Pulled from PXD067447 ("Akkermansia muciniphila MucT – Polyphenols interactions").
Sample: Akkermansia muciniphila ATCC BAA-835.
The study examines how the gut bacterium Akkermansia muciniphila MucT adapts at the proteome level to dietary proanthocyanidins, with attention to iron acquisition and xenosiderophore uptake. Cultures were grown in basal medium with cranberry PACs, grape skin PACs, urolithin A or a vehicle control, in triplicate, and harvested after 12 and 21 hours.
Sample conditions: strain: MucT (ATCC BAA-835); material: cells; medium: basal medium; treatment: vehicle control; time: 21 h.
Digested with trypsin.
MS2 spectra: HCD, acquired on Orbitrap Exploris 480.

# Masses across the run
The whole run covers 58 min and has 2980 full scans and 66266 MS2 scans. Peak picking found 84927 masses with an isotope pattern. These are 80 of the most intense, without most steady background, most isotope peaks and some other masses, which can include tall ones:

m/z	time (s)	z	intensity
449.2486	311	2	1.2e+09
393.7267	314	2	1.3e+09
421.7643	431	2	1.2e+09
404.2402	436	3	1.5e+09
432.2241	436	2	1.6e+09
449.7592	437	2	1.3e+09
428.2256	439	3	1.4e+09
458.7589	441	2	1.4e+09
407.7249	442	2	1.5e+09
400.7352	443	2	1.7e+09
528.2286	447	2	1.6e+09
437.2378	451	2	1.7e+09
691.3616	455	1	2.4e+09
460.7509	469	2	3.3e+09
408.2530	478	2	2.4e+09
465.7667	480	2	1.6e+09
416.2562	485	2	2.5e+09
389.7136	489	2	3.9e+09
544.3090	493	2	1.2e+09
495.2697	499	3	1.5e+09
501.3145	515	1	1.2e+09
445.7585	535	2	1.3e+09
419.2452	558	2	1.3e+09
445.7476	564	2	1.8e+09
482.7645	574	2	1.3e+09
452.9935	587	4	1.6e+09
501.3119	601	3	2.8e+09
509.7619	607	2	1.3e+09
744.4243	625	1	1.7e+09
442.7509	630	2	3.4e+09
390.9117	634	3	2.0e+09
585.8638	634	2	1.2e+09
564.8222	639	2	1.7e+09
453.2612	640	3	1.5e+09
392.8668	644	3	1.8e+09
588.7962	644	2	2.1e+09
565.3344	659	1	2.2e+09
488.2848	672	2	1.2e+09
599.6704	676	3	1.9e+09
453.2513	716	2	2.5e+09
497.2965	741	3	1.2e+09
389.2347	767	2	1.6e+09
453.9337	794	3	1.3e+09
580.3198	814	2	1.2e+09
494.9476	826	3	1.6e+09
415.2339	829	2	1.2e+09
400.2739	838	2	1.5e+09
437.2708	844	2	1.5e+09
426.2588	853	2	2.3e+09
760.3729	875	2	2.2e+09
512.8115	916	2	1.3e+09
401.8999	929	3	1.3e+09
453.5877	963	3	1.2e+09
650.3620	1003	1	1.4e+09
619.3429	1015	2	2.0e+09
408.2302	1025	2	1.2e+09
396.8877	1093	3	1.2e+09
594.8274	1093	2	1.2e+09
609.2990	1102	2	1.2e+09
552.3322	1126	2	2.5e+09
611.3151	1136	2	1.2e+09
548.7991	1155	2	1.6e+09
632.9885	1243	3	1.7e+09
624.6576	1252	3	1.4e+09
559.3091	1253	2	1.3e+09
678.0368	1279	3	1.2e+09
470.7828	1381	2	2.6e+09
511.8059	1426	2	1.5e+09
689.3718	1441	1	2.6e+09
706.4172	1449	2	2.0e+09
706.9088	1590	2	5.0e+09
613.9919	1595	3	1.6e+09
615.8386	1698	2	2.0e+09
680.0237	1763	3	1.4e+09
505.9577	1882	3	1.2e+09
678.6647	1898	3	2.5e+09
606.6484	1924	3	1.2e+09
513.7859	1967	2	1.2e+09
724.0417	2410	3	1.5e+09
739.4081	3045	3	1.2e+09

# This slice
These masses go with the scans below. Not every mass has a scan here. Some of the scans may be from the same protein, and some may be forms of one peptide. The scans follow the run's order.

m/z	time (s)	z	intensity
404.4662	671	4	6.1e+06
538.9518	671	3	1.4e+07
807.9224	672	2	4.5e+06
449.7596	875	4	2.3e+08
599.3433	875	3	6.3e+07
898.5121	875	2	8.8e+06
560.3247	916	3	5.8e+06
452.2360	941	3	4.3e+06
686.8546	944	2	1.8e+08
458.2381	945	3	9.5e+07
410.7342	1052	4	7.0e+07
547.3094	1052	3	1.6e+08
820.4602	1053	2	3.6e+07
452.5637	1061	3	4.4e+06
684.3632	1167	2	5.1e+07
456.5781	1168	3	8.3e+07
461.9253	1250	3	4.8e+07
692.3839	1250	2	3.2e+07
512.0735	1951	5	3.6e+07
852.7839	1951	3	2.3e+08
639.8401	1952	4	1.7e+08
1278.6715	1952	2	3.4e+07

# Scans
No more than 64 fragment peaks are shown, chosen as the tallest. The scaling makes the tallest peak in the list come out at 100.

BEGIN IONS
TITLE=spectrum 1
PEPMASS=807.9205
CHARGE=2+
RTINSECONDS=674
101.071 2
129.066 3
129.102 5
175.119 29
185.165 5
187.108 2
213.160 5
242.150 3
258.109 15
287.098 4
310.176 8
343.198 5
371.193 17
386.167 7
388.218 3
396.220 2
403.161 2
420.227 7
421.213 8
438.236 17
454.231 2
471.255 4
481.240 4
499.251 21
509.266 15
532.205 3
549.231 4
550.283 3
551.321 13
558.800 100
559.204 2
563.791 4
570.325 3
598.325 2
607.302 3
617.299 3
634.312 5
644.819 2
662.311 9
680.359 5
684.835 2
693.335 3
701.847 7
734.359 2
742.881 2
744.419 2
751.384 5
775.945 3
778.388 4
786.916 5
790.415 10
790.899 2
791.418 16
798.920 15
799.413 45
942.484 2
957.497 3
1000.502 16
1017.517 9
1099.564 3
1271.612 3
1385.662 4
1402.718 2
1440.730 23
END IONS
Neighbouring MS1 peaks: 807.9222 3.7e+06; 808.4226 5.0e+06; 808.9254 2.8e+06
Best candidate: IVNGDVPESMRNKR
Match confidence: 99%
Peak labels: y1+ (175.119), y6+ (791.418), y8+ (1017.517), y8++ (509.266), y9++ (558.800), y11++ (644.819), y12++ (701.847), y13++ (751.384), b2+ (213.160), b5+ (499.251), b6+ (598.325), b13+ (1440.730), y8-NH3+ (1000.502), y9-NH3+ (1099.564), y9-NH3++ (550.283), y10-H2O++ (607.302), y11-NH3+ (1271.612), y12-NH3+ (1385.662), y12-NH3++ (693.335), y13-NH3++ (742.881), b3-NH3+ (310.176), b5-H2O+ (481.240), a2+ (185.165), a5+ (471.255), a6+ (570.325), precursor-H2O++ (798.920), precursor-NH3++ (799.413), int NGD (287.098), int VNGD (386.167)

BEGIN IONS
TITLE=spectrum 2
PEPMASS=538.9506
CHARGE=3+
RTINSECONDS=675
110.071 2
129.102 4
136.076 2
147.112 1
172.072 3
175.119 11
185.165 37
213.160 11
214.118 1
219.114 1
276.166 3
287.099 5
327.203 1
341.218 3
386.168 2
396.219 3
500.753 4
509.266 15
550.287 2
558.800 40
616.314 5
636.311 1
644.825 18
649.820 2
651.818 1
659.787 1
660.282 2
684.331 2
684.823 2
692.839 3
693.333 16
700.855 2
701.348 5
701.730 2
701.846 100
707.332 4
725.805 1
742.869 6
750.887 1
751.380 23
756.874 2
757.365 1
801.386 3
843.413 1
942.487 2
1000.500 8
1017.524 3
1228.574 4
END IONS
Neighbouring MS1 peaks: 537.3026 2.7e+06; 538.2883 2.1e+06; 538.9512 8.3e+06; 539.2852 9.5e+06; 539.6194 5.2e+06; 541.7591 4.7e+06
Same neutral mass as scan 1, in a different charge state and at about the same time. The peaks in common include that scan's b2+, y1+, y8+, y8++, y9++, y11++, y12++ and y13++.
Best candidate: IVNGDVPESMRNKR
Match confidence: 99%
Peak labels: y1+ (175.119), y6++ (396.219), y8+ (1017.524), y8++ (509.266), y9++ (558.800), y10++ (616.314), y11++ (644.825), y12++ (701.846), y13++ (751.380), b2+ (213.160), b3+ (327.203), y8-NH3+ (1000.500), y8-NH3++ (500.753), y9-NH3++ (550.287), y11-NH3++ (636.311), y12-H2O++ (692.839), y12-NH3++ (693.333), y13-NH3++ (742.869), a2+ (185.165), int NG (172.072), int VN (214.118), int NGD (287.099), int VNGD (386.168)

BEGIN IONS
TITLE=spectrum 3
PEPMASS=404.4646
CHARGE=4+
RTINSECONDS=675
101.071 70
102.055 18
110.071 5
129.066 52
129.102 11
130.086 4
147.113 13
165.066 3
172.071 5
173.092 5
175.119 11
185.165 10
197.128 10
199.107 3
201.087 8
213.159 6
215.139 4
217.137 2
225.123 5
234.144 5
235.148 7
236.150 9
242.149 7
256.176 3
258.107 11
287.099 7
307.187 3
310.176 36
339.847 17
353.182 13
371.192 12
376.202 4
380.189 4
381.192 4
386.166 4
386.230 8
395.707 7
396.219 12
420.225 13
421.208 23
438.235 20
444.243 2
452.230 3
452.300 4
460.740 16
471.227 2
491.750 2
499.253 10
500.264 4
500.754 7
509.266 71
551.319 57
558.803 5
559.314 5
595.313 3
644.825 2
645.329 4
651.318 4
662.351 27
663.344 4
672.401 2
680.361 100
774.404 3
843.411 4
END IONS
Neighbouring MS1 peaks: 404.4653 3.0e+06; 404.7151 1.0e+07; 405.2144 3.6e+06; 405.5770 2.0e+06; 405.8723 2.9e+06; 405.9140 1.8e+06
Same neutral mass as scan 2, in a different charge state and at about the same time. The peaks in common include scan 2's b2+, y1+, y6++, y8++, y9++ and y11++.
Best candidate: IVNGDVPESMRNKR
Match confidence: 99%
Peak labels: y1+ (175.119), y6++ (396.219), y7++ (460.740), y8++ (509.266), y8+++ (339.847), y9++ (558.803), y11++ (644.825), b2+ (213.159), b5+ (499.253), y6-NH3+ (774.404), y7-NH3++ (452.230), y8-H2O++ (500.264), y8-NH3++ (500.754), b3-NH3+ (310.176), a2+ (185.165), int NGD (287.099), int VNGD (386.166), imm E (102.055), y11++ isotope (645.329)

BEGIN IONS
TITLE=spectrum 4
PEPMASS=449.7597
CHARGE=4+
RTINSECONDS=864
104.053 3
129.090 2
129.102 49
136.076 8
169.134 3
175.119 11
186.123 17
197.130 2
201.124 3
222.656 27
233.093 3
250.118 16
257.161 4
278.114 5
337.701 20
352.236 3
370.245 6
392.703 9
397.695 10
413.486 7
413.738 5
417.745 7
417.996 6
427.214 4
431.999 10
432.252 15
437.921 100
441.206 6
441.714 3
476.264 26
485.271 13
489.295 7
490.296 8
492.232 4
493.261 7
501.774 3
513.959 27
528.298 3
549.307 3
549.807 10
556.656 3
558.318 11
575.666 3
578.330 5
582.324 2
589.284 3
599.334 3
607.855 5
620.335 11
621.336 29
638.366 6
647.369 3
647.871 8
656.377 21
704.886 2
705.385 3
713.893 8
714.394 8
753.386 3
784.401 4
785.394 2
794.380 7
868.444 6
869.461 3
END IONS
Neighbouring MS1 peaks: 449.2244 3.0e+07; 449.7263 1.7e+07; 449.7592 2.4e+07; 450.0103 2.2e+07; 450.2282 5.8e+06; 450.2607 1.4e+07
Best candidate: AGKIDPVIGRDTEIRR
Match confidence: 99%
Peak labels: y1+ (175.119), y3++ (222.656), y5++ (337.701), y8++ (501.774), y9++ (558.318), y10++ (607.855), y11++ (656.377), y11+++ (437.921), y12++ (713.893), y12+++ (476.264), y13+++ (513.959), y14+++ (556.656), y14++++ (417.745), y15+++ (575.666), y15++++ (431.999), b3+ (257.161), b4+ (370.245), b5+ (485.271), b6+ (582.324), y8-NH3++ (493.261), y9-H2O++ (549.307), y9-NH3++ (549.807), y10-NH3++ (599.334), y11-H2O++ (647.369), y11-NH3++ (647.871), y12-H2O++ (704.886), y12-NH3++ (705.385), b4-H2O+ (352.236), int PV-CO (169.134), int GK (186.123), int PV (197.130), int PVIGRD (638.366), y14++++ isotope (417.996), y15++++ isotope (432.252), y12++ isotope (714.394)

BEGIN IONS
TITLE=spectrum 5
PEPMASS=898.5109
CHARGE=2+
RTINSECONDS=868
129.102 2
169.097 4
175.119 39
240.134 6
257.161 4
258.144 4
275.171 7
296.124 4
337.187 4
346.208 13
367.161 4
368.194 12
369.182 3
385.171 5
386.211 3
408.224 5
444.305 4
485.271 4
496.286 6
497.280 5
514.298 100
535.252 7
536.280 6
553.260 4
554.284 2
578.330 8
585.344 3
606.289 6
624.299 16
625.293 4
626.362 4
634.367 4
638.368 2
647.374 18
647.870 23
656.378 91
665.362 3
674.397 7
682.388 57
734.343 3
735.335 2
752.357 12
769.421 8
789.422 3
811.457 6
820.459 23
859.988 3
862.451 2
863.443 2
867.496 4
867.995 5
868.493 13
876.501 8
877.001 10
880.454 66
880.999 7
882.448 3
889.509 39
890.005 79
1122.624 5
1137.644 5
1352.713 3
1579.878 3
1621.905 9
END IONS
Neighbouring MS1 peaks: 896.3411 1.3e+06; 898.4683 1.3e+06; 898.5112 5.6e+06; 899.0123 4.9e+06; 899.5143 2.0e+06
The same neutral mass as scan 4, in a different charge state and at about the same time. Shared peaks include scan 4's b3+, b5+, y1+ and y11++.
Best candidate: AGKIDPVIGRDTEIRR
Match confidence: 90%
Peak labels: y1+ (175.119), y3+ (444.305), y5+ (674.397), y6+ (789.422), y11++ (656.378), b3+ (257.161), b5+ (485.271), b11+ (1122.624), b13+ (1352.713), b15+ (1621.905), b15++ (811.457), y11-H2O++ (647.374), y11-NH3++ (647.870), b3-NH3+ (240.134), precursor-H2O++ (889.509), precursor-NH3++ (890.005)

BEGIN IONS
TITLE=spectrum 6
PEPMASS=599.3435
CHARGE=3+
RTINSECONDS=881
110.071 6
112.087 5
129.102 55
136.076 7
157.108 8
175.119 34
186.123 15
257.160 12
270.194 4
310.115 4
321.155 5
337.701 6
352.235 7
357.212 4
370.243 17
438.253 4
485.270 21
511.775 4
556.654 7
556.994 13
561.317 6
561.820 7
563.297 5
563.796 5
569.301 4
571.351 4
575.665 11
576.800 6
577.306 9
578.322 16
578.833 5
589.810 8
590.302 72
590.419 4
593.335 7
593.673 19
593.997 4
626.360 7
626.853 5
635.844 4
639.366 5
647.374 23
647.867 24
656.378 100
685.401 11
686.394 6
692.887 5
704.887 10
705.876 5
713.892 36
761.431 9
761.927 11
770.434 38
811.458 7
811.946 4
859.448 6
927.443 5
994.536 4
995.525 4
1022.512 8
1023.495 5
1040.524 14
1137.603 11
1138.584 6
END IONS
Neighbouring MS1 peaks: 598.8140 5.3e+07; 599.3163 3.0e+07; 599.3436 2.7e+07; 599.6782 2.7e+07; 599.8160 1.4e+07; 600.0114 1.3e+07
The same neutral mass as scan 4, at another charge and at about the same time. Shared peaks include that scan's b4+, b5+, y1+, y5++, y11++, y12++, y14+++ and y15+++.
Best candidate: AGKIDPVIGRDTEIRR
Match confidence: 90%
Peak labels: y1+ (175.119), y5++ (337.701), y11++ (656.378), y12++ (713.892), y13++ (770.434), y14+++ (556.654), y15+++ (575.665), b3+ (257.160), b4+ (370.243), b5+ (485.270), b11++ (561.820), b15++ (811.458), y1-H2O+ (157.108), y11-H2O++ (647.374), y11-NH3++ (647.867), y12-H2O++ (704.887), y13-H2O++ (761.431), y13-NH3++ (761.927), b4-H2O+ (352.235), precursor-H2O+++ (593.335), precursor-NH3+++ (593.673), int GK (186.123), int IR (270.194), int KID (357.212), imm R-NH3 (112.087), y14+++ isotope (556.994)

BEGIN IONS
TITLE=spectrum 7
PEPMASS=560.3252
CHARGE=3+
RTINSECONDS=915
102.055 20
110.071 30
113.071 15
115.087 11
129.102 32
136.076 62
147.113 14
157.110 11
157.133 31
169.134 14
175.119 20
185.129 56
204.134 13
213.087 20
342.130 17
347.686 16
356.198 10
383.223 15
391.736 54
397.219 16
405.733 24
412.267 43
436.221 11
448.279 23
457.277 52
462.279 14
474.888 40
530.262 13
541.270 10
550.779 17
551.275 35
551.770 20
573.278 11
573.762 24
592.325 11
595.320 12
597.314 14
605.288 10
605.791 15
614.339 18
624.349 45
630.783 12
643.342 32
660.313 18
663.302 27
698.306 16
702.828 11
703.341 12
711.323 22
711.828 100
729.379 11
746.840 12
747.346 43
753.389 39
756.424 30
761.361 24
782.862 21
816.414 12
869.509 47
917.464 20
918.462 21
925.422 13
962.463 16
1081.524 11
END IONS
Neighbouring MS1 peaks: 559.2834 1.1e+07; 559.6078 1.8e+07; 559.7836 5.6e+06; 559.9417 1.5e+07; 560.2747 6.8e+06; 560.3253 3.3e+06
Best candidate: RTKNNPVLIGEPGVGK
Match confidence: 99%
Peak labels: y1+ (147.113), y2+ (204.134), y5+ (457.277), y7+ (643.342), y8+ (756.424), y9+ (869.509), b5+ (614.339), b6++ (356.198), b7++ (405.733), b8++ (462.279), y1-H2O+ (129.102), b5-NH3+ (597.314), b6-NH3++ (347.686), b7-NH3++ (397.219), imm E (102.055)
Likely co-fragmented peptide: RIAAPDEYTSHMGTK (3+), giving b4+ (412.267), y4+ (436.221), y5+ (573.278), b6+ (624.349), y6+ (660.313), b7+ (753.389), y7+ (761.361)

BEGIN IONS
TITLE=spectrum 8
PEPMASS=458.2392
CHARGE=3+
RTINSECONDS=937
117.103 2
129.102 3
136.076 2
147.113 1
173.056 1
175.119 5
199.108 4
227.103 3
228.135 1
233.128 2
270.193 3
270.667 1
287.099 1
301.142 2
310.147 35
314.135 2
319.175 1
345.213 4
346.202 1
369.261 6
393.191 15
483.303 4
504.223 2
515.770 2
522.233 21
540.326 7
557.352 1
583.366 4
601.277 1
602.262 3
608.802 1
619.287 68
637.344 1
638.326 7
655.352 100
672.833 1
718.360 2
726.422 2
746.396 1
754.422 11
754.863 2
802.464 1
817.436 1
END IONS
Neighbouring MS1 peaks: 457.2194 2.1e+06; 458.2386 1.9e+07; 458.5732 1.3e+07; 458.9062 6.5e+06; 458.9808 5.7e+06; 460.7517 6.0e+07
Best candidate: RIVNGDVPESMR
Match confidence: 99%
Peak labels: y1+ (175.119), y3+ (393.191), y4+ (522.233), y5+ (619.287), y5++ (310.147), y6+ (718.360), y11++ (608.802), b2+ (270.193), b3+ (369.261), b4+ (483.303), b5+ (540.326), b5++ (270.667), b6+ (655.352), b7+ (754.422), y4-H2O+ (504.223), y5-H2O+ (601.277), y5-NH3+ (602.262), y5-H2O++ (301.142), b6-H2O+ (637.344), b6-NH3+ (638.326), b6-H2O++ (319.175), a7+ (726.422), int GD (173.056), int PE-CO (199.108), int PE (227.103), int NGD (287.099), int PES (314.135)

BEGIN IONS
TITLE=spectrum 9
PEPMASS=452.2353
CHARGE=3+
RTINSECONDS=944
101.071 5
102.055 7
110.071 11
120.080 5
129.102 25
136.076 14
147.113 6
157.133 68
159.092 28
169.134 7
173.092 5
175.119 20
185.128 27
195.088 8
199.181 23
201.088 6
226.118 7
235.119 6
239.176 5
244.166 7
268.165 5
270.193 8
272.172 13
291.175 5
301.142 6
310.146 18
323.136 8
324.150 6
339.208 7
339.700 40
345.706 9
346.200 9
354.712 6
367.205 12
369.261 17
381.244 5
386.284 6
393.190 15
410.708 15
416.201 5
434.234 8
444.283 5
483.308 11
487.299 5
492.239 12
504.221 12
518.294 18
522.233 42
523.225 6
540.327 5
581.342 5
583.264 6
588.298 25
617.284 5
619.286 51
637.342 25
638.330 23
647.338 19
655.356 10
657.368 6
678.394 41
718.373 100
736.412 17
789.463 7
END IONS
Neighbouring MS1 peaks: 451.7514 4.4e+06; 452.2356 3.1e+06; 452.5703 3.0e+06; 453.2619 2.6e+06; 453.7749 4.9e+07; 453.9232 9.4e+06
Against scan 8, the neutral mass is about 18.01 Da lighter. Recurring here: scan 8's b3+, b4+, b5+, y1+, y3+, y4+, y5+ and y5++. Shifted by that mass: scan 8's b6+ to 637.342, b7+ to 736.412.
Best candidate: RIVNGD[Dehydrated]VPESMR
Match confidence: 85%
Peak labels: y1+ (175.119), y3+ (393.190), y4+ (522.233), y5+ (619.286), y5++ (310.146), b2+ (270.193), b3+ (369.261), b4+ (483.308), b5+ (540.327), b6+ (637.342), b7+ (736.412), y4-H2O+ (504.221), y5-H2O++ (301.142), imm E (102.055)

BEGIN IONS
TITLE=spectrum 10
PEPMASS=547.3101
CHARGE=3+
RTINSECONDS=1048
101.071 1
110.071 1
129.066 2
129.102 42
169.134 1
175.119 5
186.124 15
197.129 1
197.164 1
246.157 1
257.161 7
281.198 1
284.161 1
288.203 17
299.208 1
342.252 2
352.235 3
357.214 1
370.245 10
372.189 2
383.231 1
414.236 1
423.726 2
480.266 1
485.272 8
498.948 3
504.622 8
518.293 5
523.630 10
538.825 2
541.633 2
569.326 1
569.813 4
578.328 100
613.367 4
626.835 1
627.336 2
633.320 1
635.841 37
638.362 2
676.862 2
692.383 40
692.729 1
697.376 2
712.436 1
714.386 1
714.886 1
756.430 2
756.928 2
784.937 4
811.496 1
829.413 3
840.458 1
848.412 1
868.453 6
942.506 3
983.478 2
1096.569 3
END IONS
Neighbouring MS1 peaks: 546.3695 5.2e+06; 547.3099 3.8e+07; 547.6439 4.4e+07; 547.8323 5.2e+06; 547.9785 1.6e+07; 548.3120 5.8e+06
Relative to scan 5, the neutral mass is about 156.10 Da lighter. The peaks in common include that scan's b3+, b5+ and y1+. Moved by the same mass, divided by the ion's charge: that scan's y3+ to 288.203 (y2+ here), y5+ to 518.293 (y4+ here), y6+ to 633.320 (y5+ here), y11++ to 578.328 (y10++ here).
Best candidate: AGKIDPVIGRDTEIR
Match confidence: 99%
Peak labels: y1+ (175.119), y2+ (288.203), y4+ (518.293), y5+ (633.320), y7++ (423.726), y8++ (480.266), y10++ (578.328), y11++ (635.841), y12++ (692.383), y13++ (756.430), y13+++ (504.622), y14++ (784.937), y14+++ (523.630), b2+ (129.066), b3+ (257.161), b4+ (370.245), b5+ (485.272), b13++ (676.862), y7-NH3+ (829.413), y8-NH3+ (942.506), y10-H2O++ (569.326), y10-NH3++ (569.813), y11-H2O++ (626.835), b4-H2O+ (352.235), a2+ (101.071), a4+ (342.252), precursor-NH3+++ (541.633), int PV-CO (169.134), int GK (186.124), int PV (197.129), int GKI (299.208), int KID (357.214), int GKID (414.236), int PVIGRD (638.362), y13++ isotope (756.928)

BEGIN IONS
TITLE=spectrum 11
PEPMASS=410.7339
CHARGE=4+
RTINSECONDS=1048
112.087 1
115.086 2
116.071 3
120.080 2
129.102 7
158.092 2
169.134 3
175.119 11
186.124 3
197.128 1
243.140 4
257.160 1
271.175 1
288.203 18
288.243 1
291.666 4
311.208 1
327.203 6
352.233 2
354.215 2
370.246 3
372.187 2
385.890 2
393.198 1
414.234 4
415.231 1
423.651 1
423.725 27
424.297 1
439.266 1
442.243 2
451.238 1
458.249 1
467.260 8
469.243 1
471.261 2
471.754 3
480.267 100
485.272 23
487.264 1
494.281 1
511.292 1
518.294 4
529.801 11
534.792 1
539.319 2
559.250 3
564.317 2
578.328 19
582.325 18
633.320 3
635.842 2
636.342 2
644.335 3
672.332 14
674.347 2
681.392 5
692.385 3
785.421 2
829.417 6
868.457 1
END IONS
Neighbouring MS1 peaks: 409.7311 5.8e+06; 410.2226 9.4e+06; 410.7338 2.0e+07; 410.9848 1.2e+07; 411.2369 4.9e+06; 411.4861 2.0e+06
Same neutral mass as scan 10, at another charge and at about the same time. Shared peaks include scan 10's y2+, y4+, y5+, y7++, y8++, y10++, y11++ and y12++.
Best candidate: AGKIDPVIGRDTEIR
Match confidence: 99%
Peak labels: y1+ (175.119), y2+ (288.203), y4+ (518.294), y5+ (633.320), y7++ (423.725), y8++ (480.267), y9++ (529.801), y10++ (578.328), y10+++ (385.890), y11++ (635.842), y12++ (692.385), b3+ (257.160), b4+ (370.246), b5+ (485.272), b5++ (243.140), b6+ (582.325), b6++ (291.666), b7+ (681.392), y1-NH3+ (158.092), y2-NH3+ (271.175), y7-NH3+ (829.417), y8-H2O++ (471.261), y8-NH3++ (471.754), b3-H2O++ (120.080), b4-H2O+ (352.233), b5-H2O+ (467.260), b6-H2O+ (564.317), int PV-CO (169.134), int GK (186.124), int PV (197.128), int GKID (414.234), int IGRD (442.243), imm R-NH3 (112.087), y11++ isotope (636.342)

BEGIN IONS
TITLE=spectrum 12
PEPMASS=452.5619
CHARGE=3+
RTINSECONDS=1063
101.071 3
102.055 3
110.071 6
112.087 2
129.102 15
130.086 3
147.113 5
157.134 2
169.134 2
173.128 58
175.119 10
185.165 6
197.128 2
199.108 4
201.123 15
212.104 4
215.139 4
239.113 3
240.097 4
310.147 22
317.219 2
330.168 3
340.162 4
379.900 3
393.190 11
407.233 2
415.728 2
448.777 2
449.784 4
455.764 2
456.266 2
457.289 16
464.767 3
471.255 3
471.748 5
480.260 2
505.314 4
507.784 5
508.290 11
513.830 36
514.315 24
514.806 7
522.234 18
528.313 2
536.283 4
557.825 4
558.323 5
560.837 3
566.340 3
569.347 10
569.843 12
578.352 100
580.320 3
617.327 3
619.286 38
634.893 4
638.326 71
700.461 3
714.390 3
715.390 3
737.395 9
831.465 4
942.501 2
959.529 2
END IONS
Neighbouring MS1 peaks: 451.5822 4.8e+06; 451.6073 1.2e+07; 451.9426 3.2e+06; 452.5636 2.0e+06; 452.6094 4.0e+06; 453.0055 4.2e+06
Best candidate: RIVN[Ammonia-loss]GDVPESMR
Match confidence: 35%
Peak labels: y1+ (175.119), y3+ (393.190), y4+ (522.234), y5+ (619.286), y5++ (310.147), b6+ (638.326), b7+ (737.395), imm E (102.055), imm R-NH3 (112.087)

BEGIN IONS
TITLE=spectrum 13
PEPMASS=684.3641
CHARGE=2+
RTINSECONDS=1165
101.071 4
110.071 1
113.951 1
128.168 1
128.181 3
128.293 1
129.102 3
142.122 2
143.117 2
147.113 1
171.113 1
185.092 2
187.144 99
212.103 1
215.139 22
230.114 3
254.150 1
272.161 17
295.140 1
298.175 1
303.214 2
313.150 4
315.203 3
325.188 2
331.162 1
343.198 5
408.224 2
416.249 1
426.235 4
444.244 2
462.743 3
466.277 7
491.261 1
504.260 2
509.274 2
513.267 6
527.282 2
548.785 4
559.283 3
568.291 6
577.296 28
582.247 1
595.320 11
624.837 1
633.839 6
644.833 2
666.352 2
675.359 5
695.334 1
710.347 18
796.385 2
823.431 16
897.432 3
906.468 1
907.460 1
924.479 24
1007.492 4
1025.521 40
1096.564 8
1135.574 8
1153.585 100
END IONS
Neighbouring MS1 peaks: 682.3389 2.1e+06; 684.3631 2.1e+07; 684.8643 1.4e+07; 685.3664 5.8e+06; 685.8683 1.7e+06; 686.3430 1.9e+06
Best candidate: TIGATTLDEYRK
Match confidence: 99%
Peak labels: y1+ (147.113), y2+ (303.214), y3+ (466.277), y4+ (595.320), y5+ (710.347), y6+ (823.431), y7+ (924.479), y7++ (462.743), y8+ (1025.521), y8++ (513.267), y9+ (1096.564), y9++ (548.785), y10+ (1153.585), y10++ (577.296), y11++ (633.839), b2+ (215.139), b3+ (272.161), b4+ (343.198), b5+ (444.244), y1-H2O+ (129.102), y7-H2O+ (906.468), y7-NH3+ (907.460), y8-H2O++ (504.260), y10-H2O+ (1135.574), y10-H2O++ (568.291), y11-H2O++ (624.837), b3-H2O+ (254.150), b4-H2O+ (325.188), b5-H2O+ (426.235), b6-H2O+ (527.282), a2+ (187.144), a4+ (315.203), a5+ (416.249), precursor-H2O++ (675.359), int IG-CO (143.117), int IG (171.113), int GAT-H2O (212.103), int GAT (230.114), int GATT (331.162)

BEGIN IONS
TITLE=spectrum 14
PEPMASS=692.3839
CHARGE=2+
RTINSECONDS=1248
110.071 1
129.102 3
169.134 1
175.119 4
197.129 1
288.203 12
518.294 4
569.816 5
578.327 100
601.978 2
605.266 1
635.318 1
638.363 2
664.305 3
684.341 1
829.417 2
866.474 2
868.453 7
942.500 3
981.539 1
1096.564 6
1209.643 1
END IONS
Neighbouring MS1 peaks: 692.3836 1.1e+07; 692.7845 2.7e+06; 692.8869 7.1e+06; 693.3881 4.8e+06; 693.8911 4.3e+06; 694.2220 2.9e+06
Relative to scan 11, this peptide measures about 256.15 Da lighter. Recurring here: that scan's y1+, y2+, y4+ and y10++.
Best candidate: IDPVIGRDTEIR
Match confidence: 90%
Peak labels: y1+ (175.119), y2+ (288.203), y4+ (518.294), y10++ (578.327), b8+ (866.474), b10+ (1096.564), b11+ (1209.643), y7-NH3+ (829.417), y8-NH3+ (942.500), y10-NH3++ (569.816), int PV-CO (169.134), int PV (197.129), int PVIGRD (638.363)

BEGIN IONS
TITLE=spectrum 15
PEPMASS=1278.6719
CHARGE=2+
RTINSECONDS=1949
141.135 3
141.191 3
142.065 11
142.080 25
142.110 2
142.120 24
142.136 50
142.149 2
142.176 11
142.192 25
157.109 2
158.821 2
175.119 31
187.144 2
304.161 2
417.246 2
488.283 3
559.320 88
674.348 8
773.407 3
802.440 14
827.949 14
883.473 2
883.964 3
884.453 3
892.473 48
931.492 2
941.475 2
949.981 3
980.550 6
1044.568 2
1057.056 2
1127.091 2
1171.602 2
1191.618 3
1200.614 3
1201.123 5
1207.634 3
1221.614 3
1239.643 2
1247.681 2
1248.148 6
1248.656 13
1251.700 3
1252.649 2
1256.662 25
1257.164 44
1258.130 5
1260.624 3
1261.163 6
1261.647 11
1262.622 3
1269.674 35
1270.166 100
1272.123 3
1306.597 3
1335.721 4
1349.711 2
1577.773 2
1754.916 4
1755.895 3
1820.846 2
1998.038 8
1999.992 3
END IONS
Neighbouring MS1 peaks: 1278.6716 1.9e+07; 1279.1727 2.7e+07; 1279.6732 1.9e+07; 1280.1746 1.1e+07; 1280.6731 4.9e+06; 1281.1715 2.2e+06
Compared with scan 13, the neutral mass is about 1188.62 Da heavier. Shifted by that mass, divided by the ion's charge: that scan's y1+ to 1335.721 (y11+ here), y7++ to 1057.056 (y17++ here), y10++ to 1171.602 (y20++ here).
Best candidate: TIGATTLDEYRKYIEKDAALER
Match confidence: 99%
Peak labels: y1+ (175.119), y2+ (304.161), y3+ (417.246), y4+ (488.283), y5+ (559.320), y6+ (674.348), y7+ (802.440), y8+ (931.492), y9+ (1044.568), y10+ (1207.634), y11+ (1335.721), y13++ (827.949), y14++ (892.473), y15++ (949.981), y17++ (1057.056), y20++ (1171.602), b8+ (773.407), b11+ (1221.614), b12+ (1349.711), b15+ (1754.916), b17+ (1998.038), b20++ (1127.091), b21++ (1191.618), y1-H2O+ (157.109), y14-H2O++ (883.473), y14-NH3++ (883.964), y15-NH3++ (941.475), a2+ (187.144), precursor-H2O++ (1269.674), precursor-NH3++ (1270.166)

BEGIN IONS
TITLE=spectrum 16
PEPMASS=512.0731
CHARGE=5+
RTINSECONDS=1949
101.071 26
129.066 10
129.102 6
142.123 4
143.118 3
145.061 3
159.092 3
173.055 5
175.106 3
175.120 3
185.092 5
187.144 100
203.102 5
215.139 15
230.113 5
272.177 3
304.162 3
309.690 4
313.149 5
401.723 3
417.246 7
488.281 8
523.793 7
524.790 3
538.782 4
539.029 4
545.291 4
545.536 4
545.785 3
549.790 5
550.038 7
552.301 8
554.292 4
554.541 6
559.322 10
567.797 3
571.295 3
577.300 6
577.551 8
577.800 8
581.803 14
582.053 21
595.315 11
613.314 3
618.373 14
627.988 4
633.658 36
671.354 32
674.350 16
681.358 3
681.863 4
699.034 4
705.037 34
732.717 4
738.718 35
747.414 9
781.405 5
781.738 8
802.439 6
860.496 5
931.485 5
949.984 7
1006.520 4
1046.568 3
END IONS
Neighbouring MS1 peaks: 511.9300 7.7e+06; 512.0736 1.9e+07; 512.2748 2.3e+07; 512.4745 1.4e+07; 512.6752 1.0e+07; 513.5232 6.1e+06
The same neutral mass as scan 15, at another charge and at about the same time. Shared peaks include scan 15's y2+, y3+, y4+, y5+, y6+, y7+, y8+ and y15++.
Best candidate: TIGATTLDEYRKYIEKDAALER
Match confidence: 99%
Peak labels: y1+ (175.120), y2+ (304.162), y3+ (417.246), y4+ (488.281), y5+ (559.322), y6+ (674.350), y7+ (802.439), y7++ (401.723), y8+ (931.485), y13+++ (552.301), y14+++ (595.315), y15++ (949.984), y15+++ (633.658), y16++ (1006.520), y16+++ (671.354), y17+++ (705.037), y18+++ (738.718), y20+++ (781.405), b2+ (215.139), b6+ (545.291), a2+ (187.144), int GA-CO (101.071), int GA (129.066), int TT-CO (175.106), int TT-H2O (185.092), int TT (203.102), int GAT (230.113), y20+++ isotope (781.738)

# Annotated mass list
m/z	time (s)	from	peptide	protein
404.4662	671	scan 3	IVNGDVPESMRNKR	clpB
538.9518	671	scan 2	IVNGDVPESMRNKR	clpB
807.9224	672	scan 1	IVNGDVPESMRNKR	clpB
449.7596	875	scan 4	AGKIDPVIGRDTEIRR	clpB
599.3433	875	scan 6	AGKIDPVIGRDTEIRR	clpB
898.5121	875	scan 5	AGKIDPVIGRDTEIRR	clpB
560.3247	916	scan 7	RTKNNPVLIGEPGVGK	clpB
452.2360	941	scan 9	RIVNGD[Dehydrated]VPESMR	clpB
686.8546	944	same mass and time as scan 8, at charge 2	RIVNGDVPESMR	clpB
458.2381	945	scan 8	RIVNGDVPESMR	clpB
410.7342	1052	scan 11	AGKIDPVIGRDTEIR	clpB
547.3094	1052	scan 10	AGKIDPVIGRDTEIR	clpB
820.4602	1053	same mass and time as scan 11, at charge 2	AGKIDPVIGRDTEIR	clpB
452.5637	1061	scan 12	RIVN[Ammonia-loss]GDVPESMR (only a guess)	clpB, if the peptide is right
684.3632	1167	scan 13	TIGATTLDEYRK	clpB
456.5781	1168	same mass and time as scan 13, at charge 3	TIGATTLDEYRK	clpB
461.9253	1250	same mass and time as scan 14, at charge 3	IDPVIGRDTEIR	clpB
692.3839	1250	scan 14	IDPVIGRDTEIR	clpB
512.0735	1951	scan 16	TIGATTLDEYRKYIEKDAALER	clpB
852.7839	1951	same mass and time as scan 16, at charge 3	TIGATTLDEYRKYIEKDAALER	clpB
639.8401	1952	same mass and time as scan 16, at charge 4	TIGATTLDEYRKYIEKDAALER	clpB
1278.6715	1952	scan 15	TIGATTLDEYRKYIEKDAALER	clpB

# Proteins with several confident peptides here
- Scans 1, 2, 3, 4, 5, 6, 7, 8, 9, 10, 11, 13, 14, 15 and 16: 8 peptides of Chaperone protein ClpB (clpB, B2UQD4). These scans cover residues 173-188, 196-211, 221-235 and 309-330 of its 860 residues. Scan 12 may belong here too.